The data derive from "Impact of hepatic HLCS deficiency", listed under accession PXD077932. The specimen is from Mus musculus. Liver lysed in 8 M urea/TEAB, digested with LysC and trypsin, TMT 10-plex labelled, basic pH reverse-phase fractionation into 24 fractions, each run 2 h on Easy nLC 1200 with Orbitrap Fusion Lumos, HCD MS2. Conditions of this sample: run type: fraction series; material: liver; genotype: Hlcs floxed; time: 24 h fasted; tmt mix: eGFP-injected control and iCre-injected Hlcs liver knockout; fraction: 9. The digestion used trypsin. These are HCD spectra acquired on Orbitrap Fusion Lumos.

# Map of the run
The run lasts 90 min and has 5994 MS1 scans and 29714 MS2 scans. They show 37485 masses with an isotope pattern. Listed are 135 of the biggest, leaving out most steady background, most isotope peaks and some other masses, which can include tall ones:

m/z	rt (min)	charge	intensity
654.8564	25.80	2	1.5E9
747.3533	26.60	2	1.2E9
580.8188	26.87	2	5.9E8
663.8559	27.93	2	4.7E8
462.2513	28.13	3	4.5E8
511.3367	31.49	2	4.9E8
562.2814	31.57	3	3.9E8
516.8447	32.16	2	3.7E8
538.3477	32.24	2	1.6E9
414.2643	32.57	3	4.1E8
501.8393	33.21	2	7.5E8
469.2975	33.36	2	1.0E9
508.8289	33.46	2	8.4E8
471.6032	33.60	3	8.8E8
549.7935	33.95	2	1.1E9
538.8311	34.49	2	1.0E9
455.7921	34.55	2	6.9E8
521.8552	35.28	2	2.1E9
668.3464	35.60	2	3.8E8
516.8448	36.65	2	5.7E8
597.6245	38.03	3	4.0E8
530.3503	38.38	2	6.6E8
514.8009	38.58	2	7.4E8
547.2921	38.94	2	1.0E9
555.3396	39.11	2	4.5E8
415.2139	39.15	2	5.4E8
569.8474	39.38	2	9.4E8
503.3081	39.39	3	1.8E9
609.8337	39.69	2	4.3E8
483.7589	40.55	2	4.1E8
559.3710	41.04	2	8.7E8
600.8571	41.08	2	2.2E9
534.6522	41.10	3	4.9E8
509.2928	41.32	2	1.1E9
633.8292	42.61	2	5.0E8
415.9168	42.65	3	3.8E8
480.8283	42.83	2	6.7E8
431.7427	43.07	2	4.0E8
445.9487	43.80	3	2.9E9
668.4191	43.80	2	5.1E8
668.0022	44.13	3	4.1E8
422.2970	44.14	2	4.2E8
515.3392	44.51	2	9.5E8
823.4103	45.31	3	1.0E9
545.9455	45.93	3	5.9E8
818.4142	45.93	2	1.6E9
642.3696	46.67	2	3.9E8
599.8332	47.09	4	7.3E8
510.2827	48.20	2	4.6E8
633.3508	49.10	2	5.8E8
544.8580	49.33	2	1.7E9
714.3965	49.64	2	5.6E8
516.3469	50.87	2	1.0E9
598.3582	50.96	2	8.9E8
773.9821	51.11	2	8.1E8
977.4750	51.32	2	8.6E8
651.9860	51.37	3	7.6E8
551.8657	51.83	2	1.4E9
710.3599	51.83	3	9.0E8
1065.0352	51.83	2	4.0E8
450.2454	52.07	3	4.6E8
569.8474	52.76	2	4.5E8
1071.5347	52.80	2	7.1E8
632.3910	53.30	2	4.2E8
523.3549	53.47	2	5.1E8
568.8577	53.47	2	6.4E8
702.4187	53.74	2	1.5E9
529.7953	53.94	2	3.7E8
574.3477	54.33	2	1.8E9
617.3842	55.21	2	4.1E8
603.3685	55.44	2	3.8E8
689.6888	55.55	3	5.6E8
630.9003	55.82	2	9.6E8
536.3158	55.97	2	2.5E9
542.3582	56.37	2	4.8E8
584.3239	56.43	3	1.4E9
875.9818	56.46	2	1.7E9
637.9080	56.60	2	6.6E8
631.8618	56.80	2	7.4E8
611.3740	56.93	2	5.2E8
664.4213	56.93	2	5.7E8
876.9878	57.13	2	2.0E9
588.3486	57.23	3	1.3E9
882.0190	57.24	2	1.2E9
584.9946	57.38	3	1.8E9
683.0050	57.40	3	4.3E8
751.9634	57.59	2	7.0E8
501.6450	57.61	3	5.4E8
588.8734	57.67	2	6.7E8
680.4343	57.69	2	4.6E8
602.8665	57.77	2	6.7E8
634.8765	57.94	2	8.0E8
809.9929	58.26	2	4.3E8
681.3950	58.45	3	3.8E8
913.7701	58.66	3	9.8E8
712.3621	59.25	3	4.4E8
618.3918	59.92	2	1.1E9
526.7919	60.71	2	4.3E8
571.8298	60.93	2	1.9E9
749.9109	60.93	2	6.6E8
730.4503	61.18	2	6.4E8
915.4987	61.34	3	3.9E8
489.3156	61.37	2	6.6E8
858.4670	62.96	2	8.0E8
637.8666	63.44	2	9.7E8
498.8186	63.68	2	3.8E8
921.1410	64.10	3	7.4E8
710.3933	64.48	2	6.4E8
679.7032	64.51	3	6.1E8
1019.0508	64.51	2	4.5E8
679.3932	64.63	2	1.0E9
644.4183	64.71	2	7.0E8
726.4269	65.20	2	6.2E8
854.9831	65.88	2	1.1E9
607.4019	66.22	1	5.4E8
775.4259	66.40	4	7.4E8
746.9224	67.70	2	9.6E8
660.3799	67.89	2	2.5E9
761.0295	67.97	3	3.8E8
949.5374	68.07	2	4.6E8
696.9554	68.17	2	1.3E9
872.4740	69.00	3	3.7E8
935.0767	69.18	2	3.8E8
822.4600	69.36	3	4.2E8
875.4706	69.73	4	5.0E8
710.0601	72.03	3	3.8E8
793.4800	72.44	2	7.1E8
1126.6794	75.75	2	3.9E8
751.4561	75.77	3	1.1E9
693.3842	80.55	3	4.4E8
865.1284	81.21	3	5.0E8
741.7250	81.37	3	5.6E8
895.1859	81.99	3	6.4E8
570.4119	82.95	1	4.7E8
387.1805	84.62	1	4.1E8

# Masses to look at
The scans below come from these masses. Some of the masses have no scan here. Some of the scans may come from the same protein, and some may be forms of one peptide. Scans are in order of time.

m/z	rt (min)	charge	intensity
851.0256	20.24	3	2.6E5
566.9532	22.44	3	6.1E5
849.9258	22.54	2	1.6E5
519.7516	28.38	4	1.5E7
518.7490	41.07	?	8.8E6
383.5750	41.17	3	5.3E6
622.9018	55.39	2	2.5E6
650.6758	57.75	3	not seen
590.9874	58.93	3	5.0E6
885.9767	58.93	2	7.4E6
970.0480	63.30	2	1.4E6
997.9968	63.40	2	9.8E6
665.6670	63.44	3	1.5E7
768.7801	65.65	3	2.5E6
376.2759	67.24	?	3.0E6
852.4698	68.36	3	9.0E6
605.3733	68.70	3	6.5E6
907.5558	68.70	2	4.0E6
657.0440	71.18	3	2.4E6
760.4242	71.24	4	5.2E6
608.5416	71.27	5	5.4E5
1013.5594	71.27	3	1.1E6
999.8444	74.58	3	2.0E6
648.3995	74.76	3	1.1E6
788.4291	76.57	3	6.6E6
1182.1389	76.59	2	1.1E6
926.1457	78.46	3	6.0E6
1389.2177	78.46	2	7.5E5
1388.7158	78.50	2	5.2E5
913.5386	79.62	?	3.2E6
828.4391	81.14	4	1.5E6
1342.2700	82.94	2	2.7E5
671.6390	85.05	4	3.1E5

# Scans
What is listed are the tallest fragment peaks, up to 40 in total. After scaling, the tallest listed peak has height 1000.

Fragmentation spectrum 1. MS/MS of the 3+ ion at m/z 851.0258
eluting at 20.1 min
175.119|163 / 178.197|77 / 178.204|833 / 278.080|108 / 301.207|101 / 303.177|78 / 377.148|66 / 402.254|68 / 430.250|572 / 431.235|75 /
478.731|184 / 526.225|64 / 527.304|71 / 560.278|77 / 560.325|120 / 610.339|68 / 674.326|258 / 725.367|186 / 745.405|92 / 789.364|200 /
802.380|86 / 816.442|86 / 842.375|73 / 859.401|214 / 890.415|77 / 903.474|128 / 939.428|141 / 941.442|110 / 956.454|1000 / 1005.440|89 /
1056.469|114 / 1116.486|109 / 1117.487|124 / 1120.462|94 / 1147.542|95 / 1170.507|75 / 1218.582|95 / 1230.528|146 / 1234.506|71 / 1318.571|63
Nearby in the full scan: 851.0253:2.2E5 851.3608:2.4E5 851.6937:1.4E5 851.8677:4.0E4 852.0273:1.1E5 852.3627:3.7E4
Explained peaks: 175.119 y1, 301.207 b1, 303.177 y2, 402.254 a2, 430.250 b2, 431.235 y3, 478.731 y8^2+, 526.225 int PGQNE, 527.304 b3, 560.278 y4, 610.339 b4-64, 725.367 b5-64, 789.364 b5, 802.380 y6, 842.375 y7-17, 859.401 y7, 890.415 b6, 939.428 y8-17, 941.442 b7-64, 956.454 y8, 1005.440 b7, 1056.469 b8-64, 1116.486 y9, 1117.487 y9 isotope, 1120.462 b8, 1170.507 b9-64, 1230.528 y10, 1234.506 b9
Top hit: [TMT6plex]-AEPM[Oxidation]DTDDNSNC[Carbamidomethyl]PGQNEQQR (secure, 99%)
Protein: Mediator of RNA polymerase II transcription subunit 7 (Med7, Q9CZB6)

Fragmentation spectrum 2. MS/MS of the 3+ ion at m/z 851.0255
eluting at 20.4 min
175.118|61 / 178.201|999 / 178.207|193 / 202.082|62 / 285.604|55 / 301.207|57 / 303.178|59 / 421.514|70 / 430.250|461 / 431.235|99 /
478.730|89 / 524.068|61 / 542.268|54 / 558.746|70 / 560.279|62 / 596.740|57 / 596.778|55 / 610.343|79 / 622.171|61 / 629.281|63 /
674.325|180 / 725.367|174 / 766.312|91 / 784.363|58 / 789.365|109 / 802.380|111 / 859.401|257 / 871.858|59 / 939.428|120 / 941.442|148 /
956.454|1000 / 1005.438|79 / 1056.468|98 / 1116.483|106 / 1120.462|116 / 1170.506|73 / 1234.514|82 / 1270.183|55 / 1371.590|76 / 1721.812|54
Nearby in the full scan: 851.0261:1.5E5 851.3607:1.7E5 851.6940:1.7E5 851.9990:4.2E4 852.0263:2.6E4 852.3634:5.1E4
The same precursor as scan 1 and at about the same time. The peaks in common include scan 1's y2, y3, y4, y6, y7, y8, y8^2+ and y9.
Explained peaks: 175.118 y1, 202.082 int NS, 301.207 b1, 303.178 y2, 430.250 b2, 431.235 y3, 478.730 y8^2+, 542.268 y4-18, 558.746 y9^2+, 560.279 y4, 610.343 b4-64, 725.367 b5-64, 784.363 y6-18, 789.365 b5, 802.380 y6, 859.401 y7, 939.428 y8-17, 941.442 b7-64, 956.454 y8, 1005.438 b7, 1056.468 b8-64, 1116.483 y9, 1120.462 b8, 1170.506 b9-64, 1234.514 b9, 1371.590 b11-64
Top hit: [TMT6plex]-AEPM[Oxidation]DTDDNSNC[Carbamidomethyl]PGQNEQQR (secure, 99%)
Protein: Mediator of RNA polymerase II transcription subunit 7 (Med7, Q9CZB6)

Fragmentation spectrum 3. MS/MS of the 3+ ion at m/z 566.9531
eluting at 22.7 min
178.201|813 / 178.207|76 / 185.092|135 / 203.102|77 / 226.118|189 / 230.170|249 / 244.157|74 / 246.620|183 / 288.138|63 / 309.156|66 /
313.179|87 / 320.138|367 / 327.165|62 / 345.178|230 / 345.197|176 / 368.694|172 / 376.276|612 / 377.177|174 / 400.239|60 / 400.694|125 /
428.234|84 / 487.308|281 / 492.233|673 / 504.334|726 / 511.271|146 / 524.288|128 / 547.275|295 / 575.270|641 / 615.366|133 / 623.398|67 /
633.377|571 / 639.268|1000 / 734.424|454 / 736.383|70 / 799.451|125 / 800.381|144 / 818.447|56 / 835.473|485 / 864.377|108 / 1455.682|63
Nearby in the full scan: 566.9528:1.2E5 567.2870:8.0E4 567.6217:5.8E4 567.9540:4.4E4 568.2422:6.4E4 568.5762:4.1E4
Explained peaks: 185.092 int TT-18, 203.102 int TT, 226.118 int PQ, 230.170 intact tag, 244.157 y2-17^2+, 309.156 int PQT-18, 327.165 int PQT, 345.197 b1, 376.276 y1, 428.234 b2-64, 487.308 y2-17, 492.233 b2, 504.334 y2, 575.270 b3-64, 615.366 y3-18, 633.377 y3, 639.268 b3, 734.424 y4, 800.381 b5-64, 818.447 y5-17, 835.473 y5, 864.377 b5
Top hit: [TMT6plex]-DM[Oxidation]M[Oxidation]PQTTEQK[TMT6plex] (secure, 99%)
Protein: Synergin gamma (Synrg, Q5SV85)

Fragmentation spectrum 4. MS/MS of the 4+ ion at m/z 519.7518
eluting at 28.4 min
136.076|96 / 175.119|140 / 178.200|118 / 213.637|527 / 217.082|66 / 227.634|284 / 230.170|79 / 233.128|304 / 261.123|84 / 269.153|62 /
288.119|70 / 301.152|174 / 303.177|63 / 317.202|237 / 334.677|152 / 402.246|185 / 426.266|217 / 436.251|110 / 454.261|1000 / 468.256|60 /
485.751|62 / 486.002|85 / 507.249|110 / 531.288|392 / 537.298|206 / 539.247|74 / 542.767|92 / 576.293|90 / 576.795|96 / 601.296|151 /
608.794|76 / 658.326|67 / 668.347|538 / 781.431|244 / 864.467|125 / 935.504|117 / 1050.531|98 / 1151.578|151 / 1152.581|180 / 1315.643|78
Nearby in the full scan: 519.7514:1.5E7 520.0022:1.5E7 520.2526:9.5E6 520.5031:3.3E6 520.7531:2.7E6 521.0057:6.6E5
Explained peaks: 136.076 Imm-Y, 175.119 y1, 217.082 int TD, 227.634 b2^2+, 230.170 intact tag, 233.128 int PY-28, 261.123 int PY, 288.119 int TDA, 301.152 b3^2+, 303.177 y2, 317.202 b1, 334.677 y5^2+, 402.246 y3, 426.266 a2, 436.251 b2-18, 454.261 b2, 531.288 y4, 537.298 b3-64, 539.247 b7^2+, 601.296 b3, 668.347 y5, 781.431 y6, 864.467 y7-64, 935.504 y8-64, 1050.531 y9-64, 1151.578 y10-64, 1152.581 y10-64 isotope
Top hit: [TMT6plex]-SHM[Oxidation]PYTDAM[Oxidation]IHEVQR (secure, 99%)
Protein: Cytochrome P450 2C50 (Cyp2c50, Q91X77) (or a close relative)

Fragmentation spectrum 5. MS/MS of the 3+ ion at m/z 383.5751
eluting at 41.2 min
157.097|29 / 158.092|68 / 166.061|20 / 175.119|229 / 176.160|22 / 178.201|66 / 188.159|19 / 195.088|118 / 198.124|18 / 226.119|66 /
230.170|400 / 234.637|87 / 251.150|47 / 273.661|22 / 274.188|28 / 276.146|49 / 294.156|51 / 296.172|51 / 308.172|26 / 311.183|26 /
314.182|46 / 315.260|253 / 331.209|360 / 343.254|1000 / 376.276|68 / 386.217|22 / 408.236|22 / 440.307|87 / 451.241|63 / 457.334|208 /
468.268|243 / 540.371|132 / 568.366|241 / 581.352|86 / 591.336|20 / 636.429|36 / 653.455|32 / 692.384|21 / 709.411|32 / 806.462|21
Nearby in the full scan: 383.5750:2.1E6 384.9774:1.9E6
Explained peaks: 157.097 int GV, 158.092 y1-17, 175.119 y1, 195.088 int HG, 198.124 int PQ-28, 226.119 int PQ, 230.170 intact tag, 234.637 y4^2+, 251.150 int LH, 274.188 y2, 294.156 int HGV, 308.172 int LHG, 314.182 y3-17, 315.260 a1, 331.209 y3, 343.254 b1, 440.307 b2, 451.241 y4-17, 468.268 y4, 540.371 a3, 568.366 b3, 581.352 y5, 692.384 y6-17, 709.411 y6, 806.462 y7
Top hit: [TMT6plex]-LPQLHGVR (secure, 99%)
Protein: ORM1-like protein 3 (Ormdl3, Q9CPZ6)

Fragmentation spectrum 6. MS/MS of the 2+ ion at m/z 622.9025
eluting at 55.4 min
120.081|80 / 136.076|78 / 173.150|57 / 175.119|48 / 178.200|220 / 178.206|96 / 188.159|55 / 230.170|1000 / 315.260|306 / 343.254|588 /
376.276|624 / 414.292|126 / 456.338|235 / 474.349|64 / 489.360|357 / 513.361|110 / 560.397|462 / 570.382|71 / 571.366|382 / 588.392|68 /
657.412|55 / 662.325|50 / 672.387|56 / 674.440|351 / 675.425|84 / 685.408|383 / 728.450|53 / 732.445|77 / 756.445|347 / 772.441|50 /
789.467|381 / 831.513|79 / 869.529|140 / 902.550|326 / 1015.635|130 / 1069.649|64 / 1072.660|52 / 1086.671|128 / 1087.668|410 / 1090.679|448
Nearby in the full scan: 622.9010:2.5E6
Explained peaks: 230.170 intact tag, 315.260 a1, 343.254 b1, 376.276 y1, 456.338 b2, 489.360 y2, 570.382 b3, 657.412 y4-18, 675.425 y4, 728.450 a5, 756.445 b5, 772.441 y5-17, 789.467 y5, 869.529 b6, 902.550 y6
Top hit: [TMT6plex]-LLNGELK[TMT6plex] (uncertain, 60%) or [TMT6plex]-LAVQDLK[TMT6plex] (outside chance, 5%)
The evidence is split between these peptides.

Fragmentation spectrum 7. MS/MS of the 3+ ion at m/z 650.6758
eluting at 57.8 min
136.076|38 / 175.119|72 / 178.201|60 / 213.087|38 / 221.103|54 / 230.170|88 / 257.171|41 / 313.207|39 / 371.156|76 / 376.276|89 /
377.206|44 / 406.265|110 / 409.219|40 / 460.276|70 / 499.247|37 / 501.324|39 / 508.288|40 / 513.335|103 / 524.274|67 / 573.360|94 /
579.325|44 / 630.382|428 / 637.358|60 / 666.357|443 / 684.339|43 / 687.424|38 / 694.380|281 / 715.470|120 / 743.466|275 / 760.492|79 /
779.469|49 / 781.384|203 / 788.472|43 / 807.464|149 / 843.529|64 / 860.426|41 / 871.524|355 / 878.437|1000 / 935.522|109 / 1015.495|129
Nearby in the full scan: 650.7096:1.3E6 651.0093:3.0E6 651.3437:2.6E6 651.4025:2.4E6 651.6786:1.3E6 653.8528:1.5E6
Explained peaks: 175.119 y1, 213.087 int PD, 230.170 intact tag, 371.156 int PDSA, 377.206 b1, 409.219 y3, 460.276 b2-64, 499.247 y9-18^2+, 508.288 y4, 524.274 b2, 573.360 b3-64, 579.325 y5, 630.382 b4-64, 637.358 b3, 666.357 y6, 694.380 b4, 743.466 b5-64, 779.469 a5, 781.384 y7, 807.464 b5, 860.426 y8-18, 871.524 b6-64, 878.437 y8, 935.522 b6, 1015.495 y9
Top hit: [TMT6plex]-M[Oxidation]FLGIQHPDSAVSFR (secure, 99%)
Protein: Cytochrome P450 7B1 (Cyp7b1, Q60991)

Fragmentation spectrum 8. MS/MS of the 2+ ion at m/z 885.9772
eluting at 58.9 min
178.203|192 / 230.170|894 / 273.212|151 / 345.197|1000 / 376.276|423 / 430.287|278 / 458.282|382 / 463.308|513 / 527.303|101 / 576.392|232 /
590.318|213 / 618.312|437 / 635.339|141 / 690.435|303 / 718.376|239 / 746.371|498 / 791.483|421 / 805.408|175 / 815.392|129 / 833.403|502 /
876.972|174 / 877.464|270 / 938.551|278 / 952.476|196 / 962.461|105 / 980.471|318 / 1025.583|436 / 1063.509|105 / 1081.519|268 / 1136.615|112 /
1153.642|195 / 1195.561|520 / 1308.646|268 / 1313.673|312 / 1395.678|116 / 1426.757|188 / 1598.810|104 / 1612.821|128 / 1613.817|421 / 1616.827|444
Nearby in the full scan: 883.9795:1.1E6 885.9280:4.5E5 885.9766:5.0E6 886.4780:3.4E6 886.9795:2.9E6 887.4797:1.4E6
Explained peaks: 230.170 intact tag, 345.197 b1, 376.276 y1, 430.287 a2, 458.282 b2, 463.308 y2, 576.392 y3, 590.318 a3, 618.312 b3, 690.435 y4, 718.376 a4, 746.371 b4, 791.483 y5, 805.408 a5, 815.392 b5-18, 833.403 b5, 876.972 precursor-18^2+, 877.464 precursor-17^2+, 938.551 y6, 952.476 a6, 962.461 b6-18, 980.471 b6, 1025.583 y7, 1063.509 b7-18, 1081.519 b7, 1136.615 y8-17, 1153.642 y8, 1195.561 b8, 1308.646 b9, 1313.673 y9, 1395.678 b10, 1426.757 y10
Top hit: [TMT6plex]-DIC[Carbamidomethyl]QSFTNLSK[TMT6plex] (secure, 99%)
Protein: Cytochrome P450 2C50 (Cyp2c50, Q91X77) (or a close relative)

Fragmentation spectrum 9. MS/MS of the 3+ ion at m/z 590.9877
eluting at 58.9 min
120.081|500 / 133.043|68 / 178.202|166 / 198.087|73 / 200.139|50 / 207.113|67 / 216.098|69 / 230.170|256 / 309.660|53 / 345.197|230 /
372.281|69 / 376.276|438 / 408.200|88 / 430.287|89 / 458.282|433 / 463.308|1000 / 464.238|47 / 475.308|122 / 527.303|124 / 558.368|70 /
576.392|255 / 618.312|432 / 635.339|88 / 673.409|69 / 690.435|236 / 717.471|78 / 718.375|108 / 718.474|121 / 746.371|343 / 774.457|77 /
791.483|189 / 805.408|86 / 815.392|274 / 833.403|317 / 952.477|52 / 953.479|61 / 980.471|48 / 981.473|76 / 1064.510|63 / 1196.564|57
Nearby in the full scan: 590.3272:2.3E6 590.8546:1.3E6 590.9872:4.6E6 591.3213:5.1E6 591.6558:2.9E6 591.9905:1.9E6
Same neutral mass as scan 8, in a different charge state and at about the same time. The peaks in common include scan 8's b4, b5, b6, y1, y2, y3, y4 and y5.
Explained peaks: 120.081 Imm-F, 133.043 Imm-C(cam), 198.087 int QS-18, 216.098 int QS, 230.170 intact tag, 345.197 b1, 376.276 y1, 430.287 a2, 458.282 b2, 463.308 y2, 576.392 y3, 618.312 b3, 673.409 y4-17, 690.435 y4, 718.375 a4, 746.371 b4, 774.457 y5-17, 791.483 y5, 805.408 a5, 815.392 b5-18, 833.403 b5, 952.477 a6, 953.479 a6 isotope, 980.471 b6
Top hit: [TMT6plex]-DIC[Carbamidomethyl]QSFTNLSK[TMT6plex] (secure, 99%)
Protein: Cytochrome P450 2C50 (Cyp2c50, Q91X77) (or a close relative)

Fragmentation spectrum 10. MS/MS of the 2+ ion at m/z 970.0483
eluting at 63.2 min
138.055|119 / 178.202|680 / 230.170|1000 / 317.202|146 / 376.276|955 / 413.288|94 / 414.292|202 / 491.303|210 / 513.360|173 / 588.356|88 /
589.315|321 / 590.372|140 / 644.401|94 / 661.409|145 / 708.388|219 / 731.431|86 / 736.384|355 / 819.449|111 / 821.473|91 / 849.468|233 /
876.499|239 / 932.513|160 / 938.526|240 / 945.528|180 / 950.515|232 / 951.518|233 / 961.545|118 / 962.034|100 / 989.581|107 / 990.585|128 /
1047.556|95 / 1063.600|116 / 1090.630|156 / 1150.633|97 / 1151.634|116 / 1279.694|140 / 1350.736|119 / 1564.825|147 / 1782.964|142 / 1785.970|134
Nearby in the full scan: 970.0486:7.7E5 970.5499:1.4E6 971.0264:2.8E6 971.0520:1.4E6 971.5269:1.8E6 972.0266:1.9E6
Explained peaks: 230.170 intact tag, 317.202 b1, 376.276 y1, 491.303 y2, 589.315 b4, 590.372 y3, 661.409 y4, 708.388 a5, 736.384 b5, 821.473 a6, 849.468 b6, 876.499 y6, 932.513 b7-18, 950.515 b7, 951.518 b7 isotope, 961.545 precursor-17^2+, 989.581 y7, 990.585 y7 isotope, 1063.600 b8, 1090.630 y8, 1150.633 b9, 1151.634 b9 isotope
Top hit: [TMT6plex]-STGNFLTLSQAVDK[TMT6plex] (secure, 99%)
Protein: Leucine--tRNA ligase, cytoplasmic (Lars1, Q8BMJ2)

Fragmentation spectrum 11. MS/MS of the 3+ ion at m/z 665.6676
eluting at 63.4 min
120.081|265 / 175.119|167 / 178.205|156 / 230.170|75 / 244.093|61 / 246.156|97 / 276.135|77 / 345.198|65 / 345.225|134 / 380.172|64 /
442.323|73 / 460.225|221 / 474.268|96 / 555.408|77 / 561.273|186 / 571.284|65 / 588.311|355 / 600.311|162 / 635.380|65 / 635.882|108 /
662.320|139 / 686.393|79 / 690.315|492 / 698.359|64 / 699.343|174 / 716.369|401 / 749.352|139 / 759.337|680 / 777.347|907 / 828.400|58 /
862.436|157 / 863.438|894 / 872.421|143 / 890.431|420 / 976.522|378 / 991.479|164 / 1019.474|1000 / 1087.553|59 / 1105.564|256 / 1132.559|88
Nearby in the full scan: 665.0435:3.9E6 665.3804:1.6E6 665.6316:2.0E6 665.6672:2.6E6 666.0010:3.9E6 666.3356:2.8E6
Explained peaks: 120.081 Imm-F, 175.119 y1, 230.170 intact tag, 244.093 int NE, 246.156 y2, 276.135 int FQ, 345.198 b1, 345.225 y3, 460.225 b2, 474.268 y4, 561.273 b3, 571.284 y5-17, 588.311 y5, 662.320 a4, 690.315 b4, 698.359 y6-18, 699.343 y6-17, 716.369 y6, 749.352 a5, 759.337 b5-18, 777.347 b5, 862.436 a6, 863.438 y7, 872.421 b6-18, 890.431 b6, 976.522 y8, 991.479 a7, 1019.474 b7, 1087.553 y9-18, 1105.564 y9, 1132.559 b8
Top hit: [TMT6plex]-DDTESLEIFQNEVAR (secure, 99%)
Protein: Endoplasmic reticulum resident protein 44 (Erp44, Q9D1Q6)

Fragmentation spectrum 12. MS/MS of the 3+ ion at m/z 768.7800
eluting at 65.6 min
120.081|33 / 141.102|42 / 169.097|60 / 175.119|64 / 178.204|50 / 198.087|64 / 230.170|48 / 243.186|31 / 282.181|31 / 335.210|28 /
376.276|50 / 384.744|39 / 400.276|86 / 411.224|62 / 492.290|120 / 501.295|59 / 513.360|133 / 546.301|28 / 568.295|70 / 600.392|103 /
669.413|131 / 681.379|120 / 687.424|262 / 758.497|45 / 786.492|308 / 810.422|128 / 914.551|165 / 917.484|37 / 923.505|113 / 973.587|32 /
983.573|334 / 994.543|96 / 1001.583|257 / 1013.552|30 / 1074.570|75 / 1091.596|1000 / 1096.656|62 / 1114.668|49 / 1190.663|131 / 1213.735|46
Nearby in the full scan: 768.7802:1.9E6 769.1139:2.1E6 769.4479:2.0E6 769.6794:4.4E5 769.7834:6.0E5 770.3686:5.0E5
Explained peaks: 141.102 int PA-28, 169.097 int PA, 175.119 y1, 230.170 intact tag, 282.181 int PAL, 335.210 b4-18^2+, 384.744 b5-18^2+, 400.276 b1, 411.224 int PALE, 492.290 b7-18^2+, 501.295 b7^2+, 513.360 b2, 546.301 y10^2+, 568.295 y5, 600.392 b3, 669.413 b4-18, 681.379 y6, 687.424 b4, 758.497 a5, 786.492 b5, 810.422 y7, 914.551 b6, 923.505 y8, 973.587 a7, 983.573 b7-18, 994.543 y9, 1001.583 b7, 1074.570 y10-17, 1091.596 y10, 1096.656 b8-18, 1114.668 b8, 1190.663 y11, 1213.735 b9
Top hit: [TMT6plex]-K[Acetyl]ISSVQSIVPALEIANAHR (probable, 90%)
Protein: 60 kDa heat shock protein, mitochondrial (Hspd1, P63038)

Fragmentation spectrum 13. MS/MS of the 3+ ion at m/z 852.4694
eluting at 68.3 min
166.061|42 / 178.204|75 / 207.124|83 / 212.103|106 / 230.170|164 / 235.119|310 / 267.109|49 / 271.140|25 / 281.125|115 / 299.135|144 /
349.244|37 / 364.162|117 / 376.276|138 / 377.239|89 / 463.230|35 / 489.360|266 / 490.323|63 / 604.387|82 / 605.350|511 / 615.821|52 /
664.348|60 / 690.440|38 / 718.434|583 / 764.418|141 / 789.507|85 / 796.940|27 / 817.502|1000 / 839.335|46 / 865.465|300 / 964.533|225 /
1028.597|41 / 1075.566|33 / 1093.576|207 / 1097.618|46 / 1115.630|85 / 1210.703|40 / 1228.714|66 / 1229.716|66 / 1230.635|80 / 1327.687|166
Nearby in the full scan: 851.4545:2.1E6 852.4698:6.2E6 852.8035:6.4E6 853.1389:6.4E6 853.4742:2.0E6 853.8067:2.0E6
Explained peaks: 207.124 int PH-28, 212.103 int PN, 230.170 intact tag, 235.119 int PH, 267.109 int HE, 281.125 int PNS-18, 299.135 int PNS, 349.244 a1, 364.162 int PHE, 376.276 y1, 377.239 b1, 463.230 int PHEV, 489.360 y2, 490.323 b2, 604.387 y3, 605.350 b3, 615.821 y8^2+, 664.348 y9^2+, 690.440 a4, 718.434 b4, 764.418 y4, 789.507 a5, 817.502 b5, 865.465 y5, 964.533 y6, 1028.597 b7, 1075.566 y7-18, 1093.576 y7, 1097.618 b8-18, 1115.630 b8, 1210.703 b9-18, 1228.714 b9, 1229.716 b9 isotope, 1230.635 y8, 1327.687 y9
Top hit: [TMT6plex]-FIDLVPNSLPHEVTC[Carbamidomethyl]DIK[TMT6plex] (secure, 99%)
Protein: Cytochrome P450 2C50 (Cyp2c50, Q91X77)

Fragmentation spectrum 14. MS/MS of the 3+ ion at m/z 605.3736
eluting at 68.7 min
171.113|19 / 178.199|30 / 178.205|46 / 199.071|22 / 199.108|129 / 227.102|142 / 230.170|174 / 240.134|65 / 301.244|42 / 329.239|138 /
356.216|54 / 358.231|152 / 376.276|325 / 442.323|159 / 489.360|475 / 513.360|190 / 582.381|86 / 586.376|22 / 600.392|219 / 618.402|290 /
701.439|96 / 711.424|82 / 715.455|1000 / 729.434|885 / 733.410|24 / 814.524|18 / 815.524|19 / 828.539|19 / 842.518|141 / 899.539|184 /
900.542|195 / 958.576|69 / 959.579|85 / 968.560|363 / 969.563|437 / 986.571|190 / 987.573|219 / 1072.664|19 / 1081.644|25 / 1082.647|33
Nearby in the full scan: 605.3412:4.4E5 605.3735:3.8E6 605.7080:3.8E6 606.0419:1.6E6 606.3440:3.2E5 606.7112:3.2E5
Explained peaks: 171.113 int LG, 199.108 int PE-28, 227.102 int PE, 230.170 intact tag, 301.244 a1, 329.239 b1, 358.231 y4^2+, 376.276 y1, 442.323 b2, 489.360 y2, 513.360 b3, 582.381 b4-18, 600.392 b4, 618.402 y3, 701.439 a5, 711.424 b5-18, 715.455 y4, 729.434 b5, 814.524 a6, 828.539 y5, 842.518 b6, 899.539 b7, 900.542 b7 isotope, 958.576 a8, 968.560 b8-18, 969.563 b8-18 isotope, 986.571 b8, 987.573 b8 isotope, 1081.644 b9-18, 1082.647 b9-18 isotope
Top hit: [TMT6plex]-VIASELGSLPELK[TMT6plex] (secure, 99%)
Protein: Leucine--tRNA ligase, cytoplasmic (Lars1, Q8BMJ2)

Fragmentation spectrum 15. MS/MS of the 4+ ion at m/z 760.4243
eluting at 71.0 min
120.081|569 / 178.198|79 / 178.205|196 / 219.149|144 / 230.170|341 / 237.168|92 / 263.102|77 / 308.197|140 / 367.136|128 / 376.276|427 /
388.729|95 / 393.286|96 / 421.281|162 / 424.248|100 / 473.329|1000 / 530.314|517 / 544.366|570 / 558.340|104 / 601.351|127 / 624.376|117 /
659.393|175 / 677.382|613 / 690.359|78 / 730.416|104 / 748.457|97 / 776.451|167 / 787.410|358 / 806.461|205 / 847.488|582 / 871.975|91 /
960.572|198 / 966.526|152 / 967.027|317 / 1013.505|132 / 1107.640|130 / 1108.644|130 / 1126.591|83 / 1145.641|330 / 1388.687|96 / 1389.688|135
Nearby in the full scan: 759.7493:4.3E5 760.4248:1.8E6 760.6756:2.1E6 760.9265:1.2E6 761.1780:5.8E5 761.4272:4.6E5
Explained peaks: 120.081 Imm-F, 230.170 intact tag, 237.168 y2^2+, 263.102 int DF, 308.197 int PPL, 367.136 int HND, 376.276 y1, 388.729 b5^2+, 421.281 int PPLI, 424.248 b6^2+, 473.329 y2, 530.314 b3, 544.366 y3, 558.340 int PPLIH, 659.393 y4, 677.382 b4, 690.359 int PLIHND, 748.457 a5, 776.451 b5, 806.461 y5, 847.488 b6, 960.572 b7, 966.526 y15^2+, 967.027 y15^2+ isotope, 1107.640 b8, 1108.644 b8 isotope, 1145.641 y8
Top hit: K[TMT6plex]GDFVALFPPLIHNDPEIFDAPK[TMT6plex] (probable, 95%) or [TMT6plex]-KGDFVALFPPLIHNDPEIFDAPK[TMT6plex] (outside chance, 5%)
The fragments leave the site open.
Protein: Cytochrome P450 7B1 (Cyp7b1, Q60991)

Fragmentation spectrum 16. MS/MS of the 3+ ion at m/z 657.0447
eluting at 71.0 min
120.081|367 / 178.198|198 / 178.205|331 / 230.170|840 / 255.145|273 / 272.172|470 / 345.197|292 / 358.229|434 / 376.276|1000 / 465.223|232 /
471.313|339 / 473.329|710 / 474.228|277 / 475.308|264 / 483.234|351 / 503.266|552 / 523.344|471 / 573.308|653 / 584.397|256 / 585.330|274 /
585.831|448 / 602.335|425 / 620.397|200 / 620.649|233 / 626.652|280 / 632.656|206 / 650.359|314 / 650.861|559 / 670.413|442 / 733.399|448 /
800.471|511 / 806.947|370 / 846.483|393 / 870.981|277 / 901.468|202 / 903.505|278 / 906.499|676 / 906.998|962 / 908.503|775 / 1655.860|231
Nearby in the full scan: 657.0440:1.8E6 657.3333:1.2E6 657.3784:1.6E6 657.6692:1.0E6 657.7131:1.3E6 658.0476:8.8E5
Explained peaks: 120.081 Imm-F, 230.170 intact tag, 358.229 b1, 376.276 y1, 471.313 b2, 523.344 y2, 584.397 b3, 585.330 y7^2+, 650.359 b9^2+, 670.413 y3, 800.471 b5
Top hit: [TMT6plex]-QIISELRDDFFK[TMT6plex] (secure, 99%)
Protein: Cytochrome P450 7B1 (Cyp7b1, Q60991)

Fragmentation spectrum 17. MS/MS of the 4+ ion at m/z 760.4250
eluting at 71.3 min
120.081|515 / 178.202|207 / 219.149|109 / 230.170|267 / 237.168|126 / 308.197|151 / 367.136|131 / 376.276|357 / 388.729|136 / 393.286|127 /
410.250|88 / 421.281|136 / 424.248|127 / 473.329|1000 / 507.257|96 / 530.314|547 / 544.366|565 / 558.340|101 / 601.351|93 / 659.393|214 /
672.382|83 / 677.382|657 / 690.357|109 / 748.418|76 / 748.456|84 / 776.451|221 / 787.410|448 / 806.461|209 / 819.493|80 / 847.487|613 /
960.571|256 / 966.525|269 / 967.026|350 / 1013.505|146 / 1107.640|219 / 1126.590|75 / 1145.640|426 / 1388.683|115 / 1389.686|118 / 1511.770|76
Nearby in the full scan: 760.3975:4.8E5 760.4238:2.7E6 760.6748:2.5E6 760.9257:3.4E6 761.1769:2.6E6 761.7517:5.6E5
Same precursor as scan 15 and at about the same time. The peaks in common include that scan's y1, y2, y2^2+, y3, y4, y5, y8 and y15^2+.
Explained peaks: 120.081 Imm-F, 230.170 intact tag, 237.168 y2^2+, 308.197 int PPL, 367.136 int HND, 376.276 y1, 388.729 b5^2+, 421.281 int PPLI, 424.248 b6^2+, 473.329 y2, 530.314 b3, 544.366 y3, 558.340 int PPLIH, 659.393 y4, 672.382 int PPLIHN, 677.382 b4, 690.357 int PLIHND, 748.456 a5, 776.451 b5, 806.461 y5, 819.493 a6, 847.487 b6, 960.571 b7, 966.525 y15^2+, 967.026 y15^2+ isotope, 1107.640 b8, 1145.640 y8, 1511.770 y11
Top hit: K[TMT6plex]GDFVALFPPLIHNDPEIFDAPK[TMT6plex] (probable, 90%) or [TMT6plex]-KGDFVALFPPLIHNDPEIFDAPK[TMT6plex] (outside chance, 5%)
The fragments leave the site open.
Protein: Cytochrome P450 7B1 (Cyp7b1, Q60991)

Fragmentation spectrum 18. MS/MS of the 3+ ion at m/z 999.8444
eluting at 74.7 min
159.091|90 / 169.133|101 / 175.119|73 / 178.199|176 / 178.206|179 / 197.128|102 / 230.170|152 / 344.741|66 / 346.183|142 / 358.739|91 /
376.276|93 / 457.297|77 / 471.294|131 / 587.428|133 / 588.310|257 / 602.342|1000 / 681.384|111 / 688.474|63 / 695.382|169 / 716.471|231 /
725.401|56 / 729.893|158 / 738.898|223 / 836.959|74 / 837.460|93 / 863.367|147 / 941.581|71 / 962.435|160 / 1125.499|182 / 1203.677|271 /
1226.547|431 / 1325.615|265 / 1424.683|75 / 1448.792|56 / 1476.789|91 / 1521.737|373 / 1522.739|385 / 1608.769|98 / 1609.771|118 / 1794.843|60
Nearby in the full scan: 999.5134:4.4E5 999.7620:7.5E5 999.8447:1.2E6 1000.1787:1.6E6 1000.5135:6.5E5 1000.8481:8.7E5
Explained peaks: 159.091 Imm-W, 169.133 int PV-28, 175.119 y1, 197.128 int PV, 230.170 intact tag, 346.183 y3, 358.739 b2^2+, 471.294 b5^2+, 587.428 b1, 588.310 y5, 602.342 b7^2+, 688.474 a2, 695.382 b8^2+, 716.471 b2, 729.893 b9-18^2+, 738.898 b9^2+, 836.959 b11^2+, 837.460 b11^2+ isotope, 863.367 y7, 941.581 b5, 962.435 y8, 1125.499 y9, 1203.677 b7, 1226.547 y10, 1325.615 y11, 1424.683 y12, 1448.792 a9, 1476.789 b9, 1521.737 y13, 1522.739 y13 isotope, 1608.769 y14, 1609.771 y14 isotope, 1794.843 y15
Top hit: [TMT6plex]-K[TMT6plex]EPGAFDWSPVVTYVC[Carbamidomethyl]DLEGNR (secure, 99%)
Protein: Nicotinamide N-methyltransferase (Nnmt, O55239)

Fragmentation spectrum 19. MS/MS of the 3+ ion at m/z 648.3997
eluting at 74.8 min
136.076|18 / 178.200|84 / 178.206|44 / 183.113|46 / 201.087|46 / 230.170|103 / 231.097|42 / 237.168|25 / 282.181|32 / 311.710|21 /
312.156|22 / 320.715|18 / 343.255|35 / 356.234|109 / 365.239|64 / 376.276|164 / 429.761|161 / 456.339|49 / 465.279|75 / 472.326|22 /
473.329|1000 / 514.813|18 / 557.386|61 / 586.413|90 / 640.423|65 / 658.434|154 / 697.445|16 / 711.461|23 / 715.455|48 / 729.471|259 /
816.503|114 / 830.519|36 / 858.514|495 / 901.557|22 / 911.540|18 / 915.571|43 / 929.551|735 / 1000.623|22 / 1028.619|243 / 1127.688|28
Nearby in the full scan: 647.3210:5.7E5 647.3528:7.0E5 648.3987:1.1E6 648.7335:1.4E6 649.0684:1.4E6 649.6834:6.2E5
Explained peaks: 201.087 int AE, 230.170 intact tag, 231.097 int TE, 237.168 y2^2+, 343.255 b1, 376.276 y1, 456.339 b2, 473.329 y2, 557.386 b3, 586.413 y3, 640.423 b4-18, 658.434 b4, 697.445 y4-18, 711.461 b5-18, 715.455 y4, 729.471 b5, 816.503 y5, 830.519 a6, 858.514 b6, 901.557 a7, 911.540 b7-18, 915.571 y6, 929.551 b7, 1000.623 a8, 1028.619 b8, 1127.688 b9
Top hit: [TMT6plex]-LLTTAEAVVTEIPK[TMT6plex] (secure, 99%)
Protein: 60 kDa heat shock protein, mitochondrial (Hspd1, P63038)

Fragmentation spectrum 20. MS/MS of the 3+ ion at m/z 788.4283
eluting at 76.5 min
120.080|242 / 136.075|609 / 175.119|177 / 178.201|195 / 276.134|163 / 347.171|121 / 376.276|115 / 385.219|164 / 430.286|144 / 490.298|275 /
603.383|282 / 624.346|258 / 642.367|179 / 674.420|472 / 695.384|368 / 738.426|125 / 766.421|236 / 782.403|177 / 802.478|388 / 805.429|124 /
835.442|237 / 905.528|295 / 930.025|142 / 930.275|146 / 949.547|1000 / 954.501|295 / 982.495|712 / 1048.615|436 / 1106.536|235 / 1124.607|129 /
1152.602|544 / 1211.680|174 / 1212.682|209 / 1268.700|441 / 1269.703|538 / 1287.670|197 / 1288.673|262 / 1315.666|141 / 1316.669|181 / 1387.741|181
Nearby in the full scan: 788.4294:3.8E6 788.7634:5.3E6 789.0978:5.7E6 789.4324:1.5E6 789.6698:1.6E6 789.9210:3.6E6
Explained peaks: 120.080 Imm-F, 136.075 Imm-Y, 376.276 y1, 430.286 b2, 642.367 b4, 805.429 b5, 905.528 y6, 1106.536 b7
Top hit: [TMT6plex]-SIPDYWDPAALPDLGFK[TMT6plex] (probable, 90%)
Protein: Protein mono-ADP-ribosyltransferase PARP12 (Parp12, Q8BZ20)

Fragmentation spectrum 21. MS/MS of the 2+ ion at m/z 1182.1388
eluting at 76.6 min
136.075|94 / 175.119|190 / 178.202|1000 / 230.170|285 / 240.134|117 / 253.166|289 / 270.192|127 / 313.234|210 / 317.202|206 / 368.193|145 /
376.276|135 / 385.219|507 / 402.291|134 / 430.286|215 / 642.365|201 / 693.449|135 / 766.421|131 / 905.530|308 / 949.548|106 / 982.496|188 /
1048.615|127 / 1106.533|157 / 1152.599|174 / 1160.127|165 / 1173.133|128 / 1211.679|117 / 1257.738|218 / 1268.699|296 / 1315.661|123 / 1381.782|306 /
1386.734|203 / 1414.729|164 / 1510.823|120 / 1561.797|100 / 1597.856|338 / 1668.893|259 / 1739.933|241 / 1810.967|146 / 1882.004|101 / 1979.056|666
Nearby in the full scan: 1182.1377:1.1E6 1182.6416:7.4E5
Same neutral mass as scan 20, at another charge and at about the same time. Recurring here: scan 20's b2, b4, b7, y1 and y6.
Explained peaks: 136.075 Imm-Y, 230.170 intact tag, 240.134 int PAA, 317.202 b1, 376.276 y1, 402.291 a2, 430.286 b2, 642.365 b4, 693.449 y4, 905.530 y6, 1106.533 b7, 1173.133 precursor-18^2+, 1257.738 y10
Top hit: [TMT6plex]-SIPDYWDPAALPDLGFK[TMT6plex] (probable, 90%)
Protein: Protein mono-ADP-ribosyltransferase PARP12 (Parp12, Q8BZ20)

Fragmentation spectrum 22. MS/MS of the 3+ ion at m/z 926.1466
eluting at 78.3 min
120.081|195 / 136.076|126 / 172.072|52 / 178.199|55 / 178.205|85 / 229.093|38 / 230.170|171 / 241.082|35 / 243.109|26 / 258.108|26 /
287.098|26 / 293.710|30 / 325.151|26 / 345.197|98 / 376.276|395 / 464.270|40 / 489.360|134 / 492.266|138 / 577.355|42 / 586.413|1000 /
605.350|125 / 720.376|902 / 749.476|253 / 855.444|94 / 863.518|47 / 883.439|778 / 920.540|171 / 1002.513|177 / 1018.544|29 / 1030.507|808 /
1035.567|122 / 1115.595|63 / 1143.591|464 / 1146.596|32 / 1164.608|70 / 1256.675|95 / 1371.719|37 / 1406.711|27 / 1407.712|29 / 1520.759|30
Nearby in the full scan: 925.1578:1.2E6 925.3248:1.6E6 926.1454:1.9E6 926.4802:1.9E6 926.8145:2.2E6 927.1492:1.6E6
Explained peaks: 120.081 Imm-F, 136.076 Imm-Y, 172.072 int NG, 229.093 int NGG, 230.170 intact tag, 243.109 int GGQ, 258.108 int QE, 287.098 int N[Deamidated]GN, 293.710 y3^2+, 345.197 b1, 376.276 y1, 464.270 a2, 489.360 y2, 492.266 b2, 577.355 a3, 586.413 y3, 605.350 b3, 720.376 b4, 749.476 y4, 855.444 a5, 863.518 y5, 883.439 b5, 920.540 y6, 1002.513 a6, 1018.544 y7-17, 1030.507 b6, 1035.567 y7, 1115.595 a7, 1143.591 b7, 1146.596 y8-18, 1164.608 y8, 1256.675 b8, 1406.711 y11, 1407.712 y11 isotope, 1520.759 y12
Top hit: [TMT6plex]-DFIDYFLINGGQEN[Deamidated]GNYPLK[TMT6plex] (secure, 99%)
Protein: Cytochrome P450 2C50 (Cyp2c50, Q91X77)

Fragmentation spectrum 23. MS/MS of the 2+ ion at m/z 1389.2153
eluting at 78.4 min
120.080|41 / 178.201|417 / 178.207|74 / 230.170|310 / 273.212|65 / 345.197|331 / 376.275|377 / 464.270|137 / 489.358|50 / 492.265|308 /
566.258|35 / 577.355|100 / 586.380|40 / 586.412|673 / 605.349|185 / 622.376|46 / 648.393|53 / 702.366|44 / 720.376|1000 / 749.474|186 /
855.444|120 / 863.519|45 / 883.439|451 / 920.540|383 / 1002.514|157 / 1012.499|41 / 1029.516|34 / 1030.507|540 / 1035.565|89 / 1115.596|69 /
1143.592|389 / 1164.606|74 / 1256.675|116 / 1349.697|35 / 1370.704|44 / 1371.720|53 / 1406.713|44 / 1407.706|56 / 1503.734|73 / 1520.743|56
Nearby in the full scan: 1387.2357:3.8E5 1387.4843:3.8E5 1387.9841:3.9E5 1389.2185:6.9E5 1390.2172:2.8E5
Explained peaks: 120.080 Imm-F, 230.170 intact tag, 345.197 b1, 376.275 y1, 464.270 a2, 489.358 y2, 492.265 b2, 577.355 a3, 586.412 y3, 605.349 b3, 702.366 b4-18, 720.376 b4, 749.474 y4, 855.444 a5, 863.519 y5, 883.439 b5, 920.540 y6, 1002.514 a6, 1012.499 b6-18, 1030.507 b6, 1035.565 y7, 1115.596 a7, 1143.592 b7, 1164.606 y8, 1256.675 b8, 1349.697 y10, 1406.713 y11, 1407.706 y11 isotope, 1503.734 y12-17, 1520.743 y12
Top hit: [TMT6plex]-DFIDYFLINGGQEN[Deamidated]GNYPLK[TMT6plex] via the M+1 peak (probable, 90%)
Protein: Cytochrome P450 2C50 (Cyp2c50, Q91X77)

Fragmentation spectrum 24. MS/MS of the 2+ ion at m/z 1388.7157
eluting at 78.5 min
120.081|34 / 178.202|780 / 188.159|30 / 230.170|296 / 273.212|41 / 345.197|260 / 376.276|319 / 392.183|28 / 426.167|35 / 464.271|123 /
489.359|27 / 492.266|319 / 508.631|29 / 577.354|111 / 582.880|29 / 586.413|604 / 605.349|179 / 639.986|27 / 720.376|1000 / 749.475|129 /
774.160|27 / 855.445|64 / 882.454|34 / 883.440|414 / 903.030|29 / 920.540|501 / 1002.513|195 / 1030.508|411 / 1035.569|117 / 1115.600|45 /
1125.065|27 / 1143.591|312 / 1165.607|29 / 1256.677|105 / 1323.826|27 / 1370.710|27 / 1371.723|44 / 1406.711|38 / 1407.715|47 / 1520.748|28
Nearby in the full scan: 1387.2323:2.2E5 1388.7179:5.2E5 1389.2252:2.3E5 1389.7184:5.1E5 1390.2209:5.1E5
Same neutral mass as scan 22, in a different charge state and at about the same time. The peaks in common include scan 22's y1, y2, y3, y4, y6, y7, y11 and y12.
Explained peaks: 120.081 Imm-F, 230.170 intact tag, 345.197 b1, 376.276 y1, 392.183 int IDY, 426.167 int DYF, 464.271 a2, 489.359 y2, 492.266 b2, 577.354 a3, 586.413 y3, 605.349 b3, 720.376 b4, 749.475 y4, 855.445 a5, 883.440 b5, 920.540 y6, 1002.513 a6, 1030.508 b6, 1035.569 y7, 1115.600 a7, 1143.591 b7, 1256.677 b8, 1370.710 b9, 1371.723 b9 isotope, 1406.711 y11, 1407.715 y11 isotope, 1520.748 y12
Top hit: [TMT6plex]-DFIDYFLINGGQEN[Deamidated]GNYPLK[TMT6plex] (secure, 98%)
Protein: Cytochrome P450 2C50 (Cyp2c50, Q91X77)

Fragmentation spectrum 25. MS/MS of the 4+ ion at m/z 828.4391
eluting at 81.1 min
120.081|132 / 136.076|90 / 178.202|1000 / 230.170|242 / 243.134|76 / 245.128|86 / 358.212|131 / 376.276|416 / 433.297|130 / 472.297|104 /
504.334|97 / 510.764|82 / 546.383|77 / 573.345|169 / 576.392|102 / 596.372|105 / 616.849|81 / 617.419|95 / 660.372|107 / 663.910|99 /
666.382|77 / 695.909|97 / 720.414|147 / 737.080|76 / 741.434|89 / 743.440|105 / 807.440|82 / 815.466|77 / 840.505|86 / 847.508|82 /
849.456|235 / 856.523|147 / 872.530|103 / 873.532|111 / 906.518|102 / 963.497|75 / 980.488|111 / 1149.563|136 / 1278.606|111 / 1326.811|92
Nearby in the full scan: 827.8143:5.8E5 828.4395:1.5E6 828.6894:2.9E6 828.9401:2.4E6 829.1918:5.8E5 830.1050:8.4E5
Explained peaks: 120.081 Imm-F, 230.170 intact tag, 358.212 int LPF, 376.276 y1, 472.297 b2, 573.345 b3, 596.372 y3-64, 660.372 y3, 663.910 y9-64^2+, 695.909 y9^2+, 720.414 b4, 743.440 y4-64, 807.440 y4, 849.456 b5, 856.523 y5-64, 963.497 b6, 1149.563 b8, 1278.606 b9, 1326.811 y9-64
Top hit: [TMT6plex]-EITFENGEELTEEGLPFLILFHM[Oxidation]K[TMT6plex] (probable, 90%)
Protein: Endoplasmic reticulum resident protein 44 (Erp44, Q9D1Q6)

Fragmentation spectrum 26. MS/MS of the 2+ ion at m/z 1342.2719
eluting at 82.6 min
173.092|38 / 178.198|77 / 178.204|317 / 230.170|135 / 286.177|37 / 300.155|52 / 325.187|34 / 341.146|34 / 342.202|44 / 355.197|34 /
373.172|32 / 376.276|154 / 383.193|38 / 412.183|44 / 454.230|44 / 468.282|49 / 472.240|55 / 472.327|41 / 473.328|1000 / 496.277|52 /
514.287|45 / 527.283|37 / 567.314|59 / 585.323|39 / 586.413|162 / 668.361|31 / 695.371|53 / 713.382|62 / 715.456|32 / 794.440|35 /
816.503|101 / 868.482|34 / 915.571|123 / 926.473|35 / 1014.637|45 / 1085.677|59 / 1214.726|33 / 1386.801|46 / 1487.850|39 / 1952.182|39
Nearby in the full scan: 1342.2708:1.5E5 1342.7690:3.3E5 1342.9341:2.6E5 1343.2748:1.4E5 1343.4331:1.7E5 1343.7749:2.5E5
Compared with scan 19, this peptide measures about 740.35 Da heavier. The peaks in common include that scan's y1, y2, y3, y4, y5 and y6.
Explained peaks: 173.092 b2, 230.170 intact tag, 286.177 b3, 300.155 int LDA, 342.202 int LLD, 373.172 int TAEA, 376.276 y1, 473.328 y2, 496.277 b5-18, 514.287 b5, 567.314 b6-18, 585.323 b6, 586.413 y3, 695.371 b8-18, 713.382 b8, 715.456 y4, 794.440 b9-18, 816.503 y5, 915.571 y6, 1014.637 y7, 1085.677 y8, 1214.726 y9, 1386.801 y11, 1487.850 y12
Top hit: TALLDAAGVASLLTTAEAVVTEIPK[TMT6plex] (secure, 99%)
Protein: 60 kDa heat shock protein, mitochondrial (Hspd1, P63038)

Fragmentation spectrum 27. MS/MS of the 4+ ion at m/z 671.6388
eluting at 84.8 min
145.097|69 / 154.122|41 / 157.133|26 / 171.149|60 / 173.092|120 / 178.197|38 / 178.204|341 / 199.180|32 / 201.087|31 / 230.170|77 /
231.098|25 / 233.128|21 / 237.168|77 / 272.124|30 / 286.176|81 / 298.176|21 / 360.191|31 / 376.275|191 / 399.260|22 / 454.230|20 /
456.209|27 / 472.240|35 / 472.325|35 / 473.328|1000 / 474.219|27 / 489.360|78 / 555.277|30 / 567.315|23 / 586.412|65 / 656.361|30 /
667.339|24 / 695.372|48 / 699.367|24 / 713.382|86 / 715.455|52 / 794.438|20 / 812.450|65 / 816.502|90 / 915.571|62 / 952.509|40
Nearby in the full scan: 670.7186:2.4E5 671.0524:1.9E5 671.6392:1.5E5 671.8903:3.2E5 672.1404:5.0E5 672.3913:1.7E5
The same neutral mass as scan 26, in a different charge state, but 2 min later. Recurring here: that scan's b3, b8, y1, y2, y3, y4, y5 and y6.
Explained peaks: 145.097 a2, 173.092 b2, 201.087 int AE, 230.170 intact tag, 231.098 int TE, 237.168 y2^2+, 272.124 int AEA, 286.176 b3, 376.275 y1, 399.260 b4, 473.328 y2, 567.315 b6-18, 586.412 y3, 656.361 b7, 695.372 b8-18, 713.382 b8, 715.455 y4, 794.438 b9-18, 812.450 b9, 816.502 y5, 915.571 y6, 952.509 b11-18
Top hit: TALLDAAGVASLLTTAEAVVTEIPK[TMT6plex] (secure, 99%)
Protein: 60 kDa heat shock protein, mitochondrial (Hspd1, P63038)

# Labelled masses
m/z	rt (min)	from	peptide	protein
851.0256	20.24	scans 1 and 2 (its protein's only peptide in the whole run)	[TMT6plex]-AEPM[Oxidation]DTDDNSNC[Carbamidomethyl]PGQNEQQR	Med7 (rests on one peptide)
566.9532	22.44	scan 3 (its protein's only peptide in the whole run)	[TMT6plex]-DM[Oxidation]M[Oxidation]PQTTEQK[TMT6plex]	Synrg (rests on one peptide)
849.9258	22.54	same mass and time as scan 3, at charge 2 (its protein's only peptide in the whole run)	[TMT6plex]-DM[Oxidation]M[Oxidation]PQTTEQK[TMT6plex]	Synrg (rests on one peptide)
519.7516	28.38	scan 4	[TMT6plex]-SHM[Oxidation]PYTDAM[Oxidation]IHEVQR	Cyp2c50 (or a close relative)
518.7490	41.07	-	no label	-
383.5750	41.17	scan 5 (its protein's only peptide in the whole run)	[TMT6plex]-LPQLHGVR	Ormdl3 (rests on one peptide)
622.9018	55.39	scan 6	[TMT6plex]-LLNGELK[TMT6plex] (uncertain)	-
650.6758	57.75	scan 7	[TMT6plex]-M[Oxidation]FLGIQHPDSAVSFR	Cyp7b1
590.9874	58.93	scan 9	[TMT6plex]-DIC[Carbamidomethyl]QSFTNLSK[TMT6plex]	Cyp2c50 (or a close relative)
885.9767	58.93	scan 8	[TMT6plex]-DIC[Carbamidomethyl]QSFTNLSK[TMT6plex]	Cyp2c50 (or a close relative)
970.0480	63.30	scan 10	[TMT6plex]-STGNFLTLSQAVDK[TMT6plex]	Lars1
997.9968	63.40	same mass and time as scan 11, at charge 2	[TMT6plex]-DDTESLEIFQNEVAR	Erp44
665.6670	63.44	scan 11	[TMT6plex]-DDTESLEIFQNEVAR	Erp44
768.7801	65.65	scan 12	[TMT6plex]-K[Acetyl]ISSVQSIVPALEIANAHR	Hspd1
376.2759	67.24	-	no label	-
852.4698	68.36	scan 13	[TMT6plex]-FIDLVPNSLPHEVTC[Carbamidomethyl]DIK[TMT6plex]	Cyp2c50
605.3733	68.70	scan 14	[TMT6plex]-VIASELGSLPELK[TMT6plex]	Lars1
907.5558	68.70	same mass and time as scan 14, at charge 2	[TMT6plex]-VIASELGSLPELK[TMT6plex]	Lars1
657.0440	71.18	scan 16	[TMT6plex]-QIISELRDDFFK[TMT6plex]	Cyp7b1
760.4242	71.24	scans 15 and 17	K[TMT6plex]GDFVALFPPLIHNDPEIFDAPK[TMT6plex] (site uncertain)	Cyp7b1
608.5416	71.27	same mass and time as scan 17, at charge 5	K[TMT6plex]GDFVALFPPLIHNDPEIFDAPK[TMT6plex] (site uncertain)	Cyp7b1
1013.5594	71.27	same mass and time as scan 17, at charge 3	K[TMT6plex]GDFVALFPPLIHNDPEIFDAPK[TMT6plex] (site uncertain)	Cyp7b1
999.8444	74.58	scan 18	[TMT6plex]-K[TMT6plex]EPGAFDWSPVVTYVC[Carbamidomethyl]DLEGNR	Nnmt
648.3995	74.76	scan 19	[TMT6plex]-LLTTAEAVVTEIPK[TMT6plex]	Hspd1
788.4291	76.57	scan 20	[TMT6plex]-SIPDYWDPAALPDLGFK[TMT6plex]	Parp12
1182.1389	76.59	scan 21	[TMT6plex]-SIPDYWDPAALPDLGFK[TMT6plex]	Parp12
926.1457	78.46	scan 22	[TMT6plex]-DFIDYFLINGGQEN[Deamidated]GNYPLK[TMT6plex]	Cyp2c50
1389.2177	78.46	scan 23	[TMT6plex]-DFIDYFLINGGQEN[Deamidated]GNYPLK[TMT6plex] via the M+1 peak	Cyp2c50
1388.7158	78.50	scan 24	[TMT6plex]-DFIDYFLINGGQEN[Deamidated]GNYPLK[TMT6plex]	Cyp2c50
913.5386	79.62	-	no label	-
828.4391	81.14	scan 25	[TMT6plex]-EITFENGEELTEEGLPFLILFHM[Oxidation]K[TMT6plex]	Erp44
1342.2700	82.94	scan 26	TALLDAAGVASLLTTAEAVVTEIPK[TMT6plex]	Hspd1
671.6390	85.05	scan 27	TALLDAAGVASLLTTAEAVVTEIPK[TMT6plex]	Hspd1

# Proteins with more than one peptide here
- Scans 4, 8, 9, 13, 22, 23 and 24: 4 peptides of Cytochrome P450 2C50 (Cyp2c50, Q91X77). These scans cover residues 49-59, 262-281 and 343-375 of its 490 residues. 2 of the peptides could also come from a close relative.
- Scans 7, 15, 16 and 17: 3 peptides of Cytochrome P450 7B1 (Cyp7b1, Q60991). These scans cover residues 205-216, 387-409 and 485-499 of its 507 residues.
- Scans 10 and 14: 2 peptides of Leucine--tRNA ligase, cytoplasmic (Lars1, Q8BMJ2). These scans cover residues 722-735 and 973-985 of its 1178 residues.
- Scans 11 and 25: 2 peptides of Endoplasmic reticulum resident protein 44 (Erp44, Q9D1Q6). These scans cover residues 247-285 of its 406 residues.
- Scans 12, 19, 26 and 27: 3 peptides of 60 kDa heat shock protein, mitochondrial (Hspd1, P63038). These scans cover residues 250-268 and 527-551 of its 573 residues.